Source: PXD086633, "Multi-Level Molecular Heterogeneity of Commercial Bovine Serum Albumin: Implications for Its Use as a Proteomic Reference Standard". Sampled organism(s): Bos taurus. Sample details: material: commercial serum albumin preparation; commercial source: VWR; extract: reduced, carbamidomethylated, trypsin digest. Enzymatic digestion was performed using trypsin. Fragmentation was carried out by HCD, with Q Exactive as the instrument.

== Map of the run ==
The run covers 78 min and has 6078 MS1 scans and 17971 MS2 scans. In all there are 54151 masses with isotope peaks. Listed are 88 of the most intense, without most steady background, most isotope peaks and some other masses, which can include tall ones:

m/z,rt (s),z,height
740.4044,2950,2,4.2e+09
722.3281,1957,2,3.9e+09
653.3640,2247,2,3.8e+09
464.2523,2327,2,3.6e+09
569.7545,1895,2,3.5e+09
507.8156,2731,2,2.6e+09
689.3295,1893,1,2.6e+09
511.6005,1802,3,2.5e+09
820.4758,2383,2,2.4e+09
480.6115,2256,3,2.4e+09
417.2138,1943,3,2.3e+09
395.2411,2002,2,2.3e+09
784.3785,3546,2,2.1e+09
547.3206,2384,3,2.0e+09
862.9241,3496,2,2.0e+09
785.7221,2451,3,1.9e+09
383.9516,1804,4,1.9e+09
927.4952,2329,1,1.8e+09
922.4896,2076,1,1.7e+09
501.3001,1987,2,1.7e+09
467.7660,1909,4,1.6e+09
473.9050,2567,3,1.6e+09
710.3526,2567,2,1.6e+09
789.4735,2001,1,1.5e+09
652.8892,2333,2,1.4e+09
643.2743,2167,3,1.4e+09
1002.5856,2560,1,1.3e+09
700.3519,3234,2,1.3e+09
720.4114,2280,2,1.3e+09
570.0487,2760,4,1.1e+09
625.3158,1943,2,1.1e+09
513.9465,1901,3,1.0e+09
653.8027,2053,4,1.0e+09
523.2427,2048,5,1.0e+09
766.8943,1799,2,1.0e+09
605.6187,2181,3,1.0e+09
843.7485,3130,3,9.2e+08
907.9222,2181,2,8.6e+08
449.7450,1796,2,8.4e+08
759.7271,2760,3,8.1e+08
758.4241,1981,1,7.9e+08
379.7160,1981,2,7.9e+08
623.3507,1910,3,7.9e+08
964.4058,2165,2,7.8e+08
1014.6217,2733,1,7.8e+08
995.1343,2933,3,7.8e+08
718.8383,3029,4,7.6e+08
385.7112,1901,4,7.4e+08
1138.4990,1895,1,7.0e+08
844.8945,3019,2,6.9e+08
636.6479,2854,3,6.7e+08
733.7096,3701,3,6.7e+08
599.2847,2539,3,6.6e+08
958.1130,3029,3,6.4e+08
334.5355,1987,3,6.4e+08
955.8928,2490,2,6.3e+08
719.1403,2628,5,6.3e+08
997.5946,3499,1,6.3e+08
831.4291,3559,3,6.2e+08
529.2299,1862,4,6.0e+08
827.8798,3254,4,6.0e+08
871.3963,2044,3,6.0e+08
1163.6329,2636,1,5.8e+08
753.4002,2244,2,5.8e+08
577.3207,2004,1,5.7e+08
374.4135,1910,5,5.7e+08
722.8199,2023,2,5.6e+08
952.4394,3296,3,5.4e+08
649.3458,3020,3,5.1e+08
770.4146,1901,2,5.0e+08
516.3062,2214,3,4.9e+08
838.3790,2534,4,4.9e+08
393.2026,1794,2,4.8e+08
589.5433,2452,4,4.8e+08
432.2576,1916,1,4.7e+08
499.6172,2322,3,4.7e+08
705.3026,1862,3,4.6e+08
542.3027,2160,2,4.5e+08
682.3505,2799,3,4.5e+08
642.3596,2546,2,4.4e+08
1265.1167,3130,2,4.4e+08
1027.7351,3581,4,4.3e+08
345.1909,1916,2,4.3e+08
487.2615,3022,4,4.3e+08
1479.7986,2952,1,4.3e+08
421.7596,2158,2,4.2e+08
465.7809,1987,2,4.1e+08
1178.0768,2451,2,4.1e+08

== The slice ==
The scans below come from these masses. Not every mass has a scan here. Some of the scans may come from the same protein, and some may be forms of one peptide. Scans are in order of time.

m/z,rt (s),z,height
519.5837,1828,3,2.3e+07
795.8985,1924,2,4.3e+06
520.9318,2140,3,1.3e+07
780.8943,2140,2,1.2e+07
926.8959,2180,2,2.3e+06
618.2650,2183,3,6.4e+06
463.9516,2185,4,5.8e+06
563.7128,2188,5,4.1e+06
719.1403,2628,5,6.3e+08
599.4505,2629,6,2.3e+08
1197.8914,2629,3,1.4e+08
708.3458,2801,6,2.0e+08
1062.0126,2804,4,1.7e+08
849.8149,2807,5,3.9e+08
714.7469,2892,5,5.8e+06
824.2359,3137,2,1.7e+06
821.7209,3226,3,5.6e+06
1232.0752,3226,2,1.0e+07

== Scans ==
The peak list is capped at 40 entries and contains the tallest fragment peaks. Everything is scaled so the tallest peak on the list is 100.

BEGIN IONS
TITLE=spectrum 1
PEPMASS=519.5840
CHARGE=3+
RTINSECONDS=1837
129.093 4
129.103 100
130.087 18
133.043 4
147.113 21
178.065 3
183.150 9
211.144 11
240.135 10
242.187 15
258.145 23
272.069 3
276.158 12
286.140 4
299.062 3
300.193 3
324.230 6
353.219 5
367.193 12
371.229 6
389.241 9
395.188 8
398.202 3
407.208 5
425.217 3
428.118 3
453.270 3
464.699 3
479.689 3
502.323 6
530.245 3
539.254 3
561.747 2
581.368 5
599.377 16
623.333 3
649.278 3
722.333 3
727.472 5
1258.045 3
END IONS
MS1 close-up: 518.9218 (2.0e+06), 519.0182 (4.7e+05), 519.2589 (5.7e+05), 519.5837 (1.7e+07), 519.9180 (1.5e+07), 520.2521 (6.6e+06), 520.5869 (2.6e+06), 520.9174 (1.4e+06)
Best candidate: LKEC(+57.02)C(+57.02)DKPLLEK plus an aluminium ion in place of three protons (+23.958 Da), site not determined
Certainty: 0.90
Peak annotations: 129.103 [y1-H2O], 258.145 [y2-H2O], 147.113 [y1], 130.087 [y1-NH3], 599.377 [y5], 242.187 [b2], 367.193 [a3], 276.158 [y2], 211.144 [internal-PL], 183.150 [internal-PL-CO], 389.241 [y3], 395.188 [b3], 324.230 [internal-PLL], 502.323 [y4], 371.229 [y3-H2O], 581.368 [y5-H2O], 727.472 [y6], 133.043 [Imm-C(cam)], 300.193 [y5²⁺], 479.689 [b7²⁺], 649.278 [y10-H2O²⁺], 722.333 [y11²⁺], 453.270 [internal-PLLE]

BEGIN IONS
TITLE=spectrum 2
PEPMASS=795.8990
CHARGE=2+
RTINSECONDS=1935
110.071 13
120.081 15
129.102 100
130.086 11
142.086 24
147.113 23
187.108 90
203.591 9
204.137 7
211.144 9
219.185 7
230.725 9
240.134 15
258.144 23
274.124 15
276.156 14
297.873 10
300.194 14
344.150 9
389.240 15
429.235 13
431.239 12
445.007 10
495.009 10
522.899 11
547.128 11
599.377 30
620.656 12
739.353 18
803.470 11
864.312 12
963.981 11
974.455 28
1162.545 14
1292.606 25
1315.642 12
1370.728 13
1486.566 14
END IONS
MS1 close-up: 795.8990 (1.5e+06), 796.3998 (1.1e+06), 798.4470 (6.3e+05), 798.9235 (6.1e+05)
Relative to scan 1, this peptide measures about 34.05 Da heavier. The peaks in common include that scan's y1, y2, y3 and y5. Moved by the same mass, divided by the ion's charge: scan 1's b3 to 429.235, y11²⁺ to 739.353.
Best candidate: LK(+58.01)EC(+57.02)C(+57.02)DKPLLEK
Certainty: 0.75
Peak annotations: 129.102 [y1-H2O], 599.377 [y5], 147.113 [y1], 258.144 [y2-H2O], 739.353 [y11²⁺], 389.240 [y3], 300.194 [b2], 276.156 [y2], 429.235 [b3], 1315.642 [b10], 130.086 [y1-NH3]

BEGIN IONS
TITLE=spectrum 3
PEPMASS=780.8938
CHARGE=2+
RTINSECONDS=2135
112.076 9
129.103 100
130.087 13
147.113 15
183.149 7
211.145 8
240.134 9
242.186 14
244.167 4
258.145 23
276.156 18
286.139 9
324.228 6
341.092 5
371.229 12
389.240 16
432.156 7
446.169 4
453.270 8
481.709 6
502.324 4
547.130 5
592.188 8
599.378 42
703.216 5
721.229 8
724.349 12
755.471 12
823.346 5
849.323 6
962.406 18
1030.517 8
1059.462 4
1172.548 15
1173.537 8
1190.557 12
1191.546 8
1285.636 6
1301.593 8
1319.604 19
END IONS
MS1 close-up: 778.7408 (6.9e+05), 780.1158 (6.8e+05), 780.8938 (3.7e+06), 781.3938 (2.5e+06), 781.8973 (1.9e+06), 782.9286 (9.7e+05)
Against scan 1, this peptide measures about 4.04 Da heavier. The peaks in common include scan 1's b2, y1, y2, y3, y4 and y5. Shifted by that mass, divided by the ion's charge: scan 1's b7²⁺ to 481.709, y11²⁺ to 724.349.
Best candidate: LKEC(+57.02)C(+57.02)DK(+27.99)PLLEK
Certainty: 0.90
Peak annotations: 129.103 [y1-H2O], 599.378 [y5], 258.145 [y2-H2O], 1319.604 [y10], 962.406 [b7], 276.156 [y2], 389.240 [y3], 147.113 [y1], 1172.548 [b9], 242.186 [b2], 130.087 [y1-NH3], 755.471 [y6], 371.229 [b3], 724.349 [y11²⁺], 1190.557 [y9], 211.145 [internal-PL], 1030.517 [y8], 453.270 [internal-PLLE], 1301.593 [y10-H2O], 592.188 [internal-C(+57.02)C(+57.02)DK(+27.99)], 1173.537 [y9-NH3], 432.156 [internal-C(+57.02)DK(+27.99)], 183.149 [internal-PL-CO], 1285.636 [b10], 324.228 [internal-PLL], 481.709 [b7²⁺], 1059.462 [b8], 502.324 [y4]

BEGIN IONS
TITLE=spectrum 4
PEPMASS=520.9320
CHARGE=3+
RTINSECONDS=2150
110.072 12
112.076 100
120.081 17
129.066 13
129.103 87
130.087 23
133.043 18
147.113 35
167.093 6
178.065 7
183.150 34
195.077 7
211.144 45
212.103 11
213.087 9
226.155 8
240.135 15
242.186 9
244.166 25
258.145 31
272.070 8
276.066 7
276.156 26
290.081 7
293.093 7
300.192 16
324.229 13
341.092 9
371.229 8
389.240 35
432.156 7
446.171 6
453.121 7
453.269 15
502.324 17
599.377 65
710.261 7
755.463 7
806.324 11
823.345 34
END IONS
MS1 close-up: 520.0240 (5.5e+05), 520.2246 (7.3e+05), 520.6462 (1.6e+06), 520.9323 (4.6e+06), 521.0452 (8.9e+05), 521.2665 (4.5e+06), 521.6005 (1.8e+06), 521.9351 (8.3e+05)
The same neutral mass as scan 3, in a different charge state and at about the same time. Recurring here: that scan's b2, b3, y1, y2, y3, y4, y5 and y6.
Best candidate: LKEC(+57.02)C(+57.02)DK(+27.99)PLLEK
Certainty: 0.90
Peak annotations: 129.103 [y1-H2O], 599.377 [y5], 147.113 [y1], 389.240 [y3], 258.145 [y2-H2O], 276.156 [y2], 130.087 [y1-NH3], 133.043 [Imm-C(cam)], 502.324 [y4], 300.192 [y5²⁺], 453.269 [internal-PLLE], 324.229 [internal-PLL], 806.324 [b6], 242.186 [b2], 371.229 [b3], 755.463 [y6], 432.156 [internal-C(+57.02)DK(+27.99)]

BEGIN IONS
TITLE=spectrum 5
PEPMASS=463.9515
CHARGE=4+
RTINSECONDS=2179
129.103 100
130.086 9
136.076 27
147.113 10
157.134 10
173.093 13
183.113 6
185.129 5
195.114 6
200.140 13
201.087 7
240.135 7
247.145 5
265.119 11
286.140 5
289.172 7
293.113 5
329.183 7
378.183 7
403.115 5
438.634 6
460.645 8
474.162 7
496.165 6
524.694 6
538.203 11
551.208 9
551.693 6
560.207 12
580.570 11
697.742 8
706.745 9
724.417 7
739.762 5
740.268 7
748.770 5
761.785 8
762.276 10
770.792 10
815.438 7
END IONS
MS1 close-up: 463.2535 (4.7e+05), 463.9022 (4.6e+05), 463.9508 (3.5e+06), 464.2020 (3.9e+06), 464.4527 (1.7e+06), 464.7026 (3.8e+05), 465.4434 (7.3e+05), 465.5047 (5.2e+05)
Best candidate: LAKEYEATLEEC(+57.02)C(+57.02)AK, carrying a calcium ion in place of two protons (+37.947 Da) at an undetermined site
Certainty: 0.90
Peak annotations: 129.103 [y1-H2O], 136.076 [Imm-Y], 200.140 [y2-H2O], 560.207 [y9²⁺], 538.203 [y4], 580.570 [y14³⁺], 157.134 [a2], 762.276 [y12-NH3²⁺], 770.792 [y12²⁺], 147.113 [y1], 551.208 [y9-H2O²⁺], 130.086 [y1-NH3], 761.785 [y12-H2O²⁺], 697.742 [y11-NH3²⁺], 378.183 [y3], 329.183 [internal-AKE], 474.162 [y7²⁺], 551.693 [y9-NH3²⁺], 524.694 [y8²⁺], 185.129 [b2]

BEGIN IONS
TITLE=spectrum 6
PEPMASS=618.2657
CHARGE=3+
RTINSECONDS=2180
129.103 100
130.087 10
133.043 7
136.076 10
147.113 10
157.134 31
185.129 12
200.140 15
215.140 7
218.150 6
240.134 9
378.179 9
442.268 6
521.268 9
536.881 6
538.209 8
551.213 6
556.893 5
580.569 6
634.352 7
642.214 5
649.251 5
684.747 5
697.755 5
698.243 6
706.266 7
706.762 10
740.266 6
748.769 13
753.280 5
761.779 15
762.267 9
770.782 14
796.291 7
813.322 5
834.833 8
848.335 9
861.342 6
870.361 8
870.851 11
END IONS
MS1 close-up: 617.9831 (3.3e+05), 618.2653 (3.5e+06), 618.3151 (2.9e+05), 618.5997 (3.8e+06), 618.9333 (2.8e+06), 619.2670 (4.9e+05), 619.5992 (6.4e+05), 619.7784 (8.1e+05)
Same neutral mass as scan 5, in a different charge state and at about the same time. A modification may sit on another residue here, which would move the fragments between the two sites. The peaks in common include that scan's b2, y1, y3, y4, y12²⁺ and y14³⁺.
Best candidate: LAKEYEATLEEC(+57.02)C(+57.02)AK + a calcium ion in place of two protons (+37.947 Da) (site open)
Certainty: 0.90
Peak annotations: 129.103 [y1-H2O], 157.134 [a2], 761.779 [y12-H2O²⁺], 200.140 [y2-H2O], 770.782 [y12²⁺], 185.129 [b2], 136.076 [Imm-Y], 130.087 [y1-NH3], 147.113 [y1], 706.762 [y11²⁺ isotope], 762.267 [y12-NH3²⁺], 378.179 [y3], 538.209 [y4], 834.833 [y13²⁺], 870.361 [y14²⁺], 215.140 [internal-TL], 133.043 [Imm-C(cam)], 706.266 [y11²⁺], 551.213 [y9-H2O²⁺], 442.268 [b4], 861.342 [y14-H2O²⁺], 218.150 [y2], 580.569 [y14³⁺], 556.893 [y13³⁺], 649.251 [y5-H2O], 697.755 [y11-NH3²⁺]

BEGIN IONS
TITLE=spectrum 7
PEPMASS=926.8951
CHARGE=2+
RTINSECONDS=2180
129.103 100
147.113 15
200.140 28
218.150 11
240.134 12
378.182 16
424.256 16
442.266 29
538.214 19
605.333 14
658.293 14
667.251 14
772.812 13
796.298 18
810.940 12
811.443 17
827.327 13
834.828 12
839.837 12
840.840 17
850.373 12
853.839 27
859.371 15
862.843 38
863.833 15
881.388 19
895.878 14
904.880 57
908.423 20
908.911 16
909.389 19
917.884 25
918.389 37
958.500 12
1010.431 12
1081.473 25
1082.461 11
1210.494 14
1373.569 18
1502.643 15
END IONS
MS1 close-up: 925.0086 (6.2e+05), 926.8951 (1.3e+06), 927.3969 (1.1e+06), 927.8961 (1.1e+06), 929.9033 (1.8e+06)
The same neutral mass as scan 6, in a different charge state and at about the same time. A modification may sit on another residue here, which would move the fragments between the two sites. The peaks in common include scan 6's y1, y2, y3, y4 and y13²⁺.
Best candidate: LAKEYEATLEEC(+57.02)C(+57.02)AK, carrying a calcium ion in place of two protons (+37.947 Da) at an undetermined site
Certainty: 0.90
Peak annotations: 129.103 [y1-H2O], 918.389 [precursor-NH3²⁺], 200.140 [y2-H2O], 853.839 [b14²⁺], 1081.473 [y9], 917.884 [precursor-H2O²⁺], 909.389 [y7], 538.214 [y4], 1373.569 [y11], 796.298 [y6], 378.182 [y3], 147.113 [y1], 658.293 [b11²⁺], 1210.494 [y10], 667.251 [y5], 1010.431 [y8], 834.828 [y13²⁺], 218.150 [y2]

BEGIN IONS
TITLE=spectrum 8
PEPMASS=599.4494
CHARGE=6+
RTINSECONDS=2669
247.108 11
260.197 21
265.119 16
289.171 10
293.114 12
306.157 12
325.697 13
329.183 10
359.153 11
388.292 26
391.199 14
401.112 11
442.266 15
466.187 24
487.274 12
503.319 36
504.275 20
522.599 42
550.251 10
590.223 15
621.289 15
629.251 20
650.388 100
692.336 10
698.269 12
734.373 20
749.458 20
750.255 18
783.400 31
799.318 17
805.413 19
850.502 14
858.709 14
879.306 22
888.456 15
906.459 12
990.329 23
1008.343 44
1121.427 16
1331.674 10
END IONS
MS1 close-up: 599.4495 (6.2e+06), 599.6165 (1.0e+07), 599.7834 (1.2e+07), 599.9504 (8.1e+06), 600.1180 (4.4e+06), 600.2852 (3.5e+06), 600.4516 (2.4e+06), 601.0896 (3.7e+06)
Best candidate: LAKEYEATLEEC(+57.02)C(+57.02)AKDDPHAC(+57.02)YSTVFDKLK
Certainty: 0.90
Peak annotations: 650.388 [y5], 522.599 [y13³⁺], 503.319 [y4], 783.400 [y13²⁺], 388.292 [y3], 466.187 [internal-PHAC(+57.02)], 260.197 [y2], 629.251 [internal-PHAC(+57.02)Y], 749.458 [y6], 734.373 [b6], 805.413 [b7], 265.119 [internal-EY-CO], 442.266 [b4], 888.456 [b8-H2O], 391.199 [internal-FDK], 850.502 [y7], 325.697 [y5²⁺], 306.157 [internal-PHA], 293.114 [internal-EY], 906.459 [b8], 1331.674 [y11], 329.183 [internal-AKE], 550.251 [internal-KEYE]

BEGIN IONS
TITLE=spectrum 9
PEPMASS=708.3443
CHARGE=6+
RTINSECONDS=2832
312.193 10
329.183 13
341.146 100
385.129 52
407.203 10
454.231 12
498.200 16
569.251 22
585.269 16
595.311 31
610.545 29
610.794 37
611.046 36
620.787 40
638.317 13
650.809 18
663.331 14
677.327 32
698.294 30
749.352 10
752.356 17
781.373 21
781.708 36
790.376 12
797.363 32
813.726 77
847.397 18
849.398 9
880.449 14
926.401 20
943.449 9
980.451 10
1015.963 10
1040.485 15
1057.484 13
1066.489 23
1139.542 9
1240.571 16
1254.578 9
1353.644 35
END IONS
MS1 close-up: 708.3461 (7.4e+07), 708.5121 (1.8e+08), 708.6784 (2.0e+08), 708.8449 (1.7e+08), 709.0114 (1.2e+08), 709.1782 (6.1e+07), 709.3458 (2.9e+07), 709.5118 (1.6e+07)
Best candidate: SHC(+57.02)IAEVEKDAIPENLPPLTADFAEDKDVC(+57.02)KNYQEAK
Certainty: 0.99
Peak annotations: 341.146 [internal-PEN], 813.726 [y21³⁺], 385.129 [b3], 620.787 [b11²⁺], 781.708 [y20³⁺ isotope], 1353.644 [b12], 797.363 [b7], 677.327 [b12²⁺], 595.311 [internal-PPLTAD], 698.294 [b6], 1066.489 [y18²⁺], 569.251 [b5], 781.373 [y20³⁺], 926.401 [b8], 847.397 [b15²⁺], 752.356 [y6], 1240.571 [b11], 585.269 [b10²⁺], 1040.485 [y8], 880.449 [y7], 329.183 [y3-H2O], 1057.484 [y18-H2O²⁺], 638.317 [y5], 790.376 [b14²⁺], 454.231 [internal-IPEN], 749.352 [y12²⁺], 312.193 [internal-PLT], 980.451 [y16²⁺], 1015.963 [y17²⁺], 1139.542 [y9], 1254.578 [y10], 849.398 [y14²⁺], 943.449 [b17-H2O²⁺]

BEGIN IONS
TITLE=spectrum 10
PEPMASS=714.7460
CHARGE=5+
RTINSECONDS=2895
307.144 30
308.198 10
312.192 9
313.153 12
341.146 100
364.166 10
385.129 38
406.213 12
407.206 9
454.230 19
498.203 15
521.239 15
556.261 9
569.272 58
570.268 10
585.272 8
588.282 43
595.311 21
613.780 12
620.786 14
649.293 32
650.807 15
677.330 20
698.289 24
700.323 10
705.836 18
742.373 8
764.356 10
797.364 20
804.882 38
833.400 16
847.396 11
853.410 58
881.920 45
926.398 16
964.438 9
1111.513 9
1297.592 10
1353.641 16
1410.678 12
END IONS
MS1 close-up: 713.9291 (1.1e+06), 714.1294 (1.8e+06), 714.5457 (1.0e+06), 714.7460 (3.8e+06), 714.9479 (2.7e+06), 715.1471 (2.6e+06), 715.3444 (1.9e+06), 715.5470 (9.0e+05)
Best candidate: no reliable match

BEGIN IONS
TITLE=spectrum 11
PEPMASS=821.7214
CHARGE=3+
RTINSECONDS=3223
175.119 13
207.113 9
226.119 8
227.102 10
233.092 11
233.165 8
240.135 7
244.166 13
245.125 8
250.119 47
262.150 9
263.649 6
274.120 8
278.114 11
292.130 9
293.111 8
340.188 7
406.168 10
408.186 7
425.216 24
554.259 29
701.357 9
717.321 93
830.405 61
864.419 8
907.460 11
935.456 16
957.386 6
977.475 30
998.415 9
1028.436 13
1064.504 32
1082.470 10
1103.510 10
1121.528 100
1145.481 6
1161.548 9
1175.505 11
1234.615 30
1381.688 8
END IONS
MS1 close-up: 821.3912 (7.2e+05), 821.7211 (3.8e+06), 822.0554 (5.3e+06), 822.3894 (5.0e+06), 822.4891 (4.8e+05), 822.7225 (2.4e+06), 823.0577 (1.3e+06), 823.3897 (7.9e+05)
Best candidate: NYQEAK(+162.05)DAFLGSFLYEYSR
Certainty: 0.90
Peak annotations: 1121.528 [y9], 717.321 [y5], 830.405 [y6], 250.119 [a2], 1064.504 [y8], 977.475 [y7], 1234.615 [y10], 554.259 [y4], 425.216 [y3], 175.119 [y1], 278.114 [b2], 1103.510 [y9-H2O], 406.168 [b3], 1082.470 [b8], 292.130 [internal-YQ], 262.150 [y2], 1381.688 [y11], 245.125 [y2-NH3], 408.186 [y3-NH3]

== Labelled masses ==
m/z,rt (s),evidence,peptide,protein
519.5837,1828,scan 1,LKEC(+57.02)C(+57.02)DKPLLEK + an aluminium ion in place of three protons (+23.958 Da) (site open),ALB
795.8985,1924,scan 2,LK(+58.01)EC(+57.02)C(+57.02)DKPLLEK (uncertain),"ALB, if the peptide is right"
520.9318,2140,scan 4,LKEC(+57.02)C(+57.02)DK(+27.99)PLLEK,ALB
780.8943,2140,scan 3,LKEC(+57.02)C(+57.02)DK(+27.99)PLLEK,ALB
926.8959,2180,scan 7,LAKEYEATLEEC(+57.02)C(+57.02)AK with a calcium ion in place of two protons (+37.947 Da) (unlocalised),ALB
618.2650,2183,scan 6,LAKEYEATLEEC(+57.02)C(+57.02)AK with a calcium ion in place of two protons (+37.947 Da) (unlocalised),ALB
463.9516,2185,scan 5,"LAKEYEATLEEC(+57.02)C(+57.02)AK, carrying a calcium ion in place of two protons (+37.947 Da) at an undetermined site",ALB
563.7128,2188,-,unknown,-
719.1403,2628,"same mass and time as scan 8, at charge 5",LAKEYEATLEEC(+57.02)C(+57.02)AKDDPHAC(+57.02)YSTVFDKLK,ALB
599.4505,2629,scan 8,LAKEYEATLEEC(+57.02)C(+57.02)AKDDPHAC(+57.02)YSTVFDKLK,ALB
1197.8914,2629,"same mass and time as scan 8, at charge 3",LAKEYEATLEEC(+57.02)C(+57.02)AKDDPHAC(+57.02)YSTVFDKLK,ALB
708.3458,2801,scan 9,SHC(+57.02)IAEVEKDAIPENLPPLTADFAEDKDVC(+57.02)KNYQEAK,ALB
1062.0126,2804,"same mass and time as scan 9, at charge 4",SHC(+57.02)IAEVEKDAIPENLPPLTADFAEDKDVC(+57.02)KNYQEAK,ALB
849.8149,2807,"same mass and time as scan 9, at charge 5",SHC(+57.02)IAEVEKDAIPENLPPLTADFAEDKDVC(+57.02)KNYQEAK,ALB
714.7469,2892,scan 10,unknown,-
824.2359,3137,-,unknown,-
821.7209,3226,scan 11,NYQEAK(+162.05)DAFLGSFLYEYSR,ALB
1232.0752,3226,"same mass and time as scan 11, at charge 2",NYQEAK(+162.05)DAFLGSFLYEYSR,ALB

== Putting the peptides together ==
- Scans 1, 3, 4, 5, 6, 7, 8, 9 and 11: 5 peptides of Albumin (ALB, P02769). These scans cover residues 298-359 and 372-401 of its 607 residues. Scan 2 may belong here too.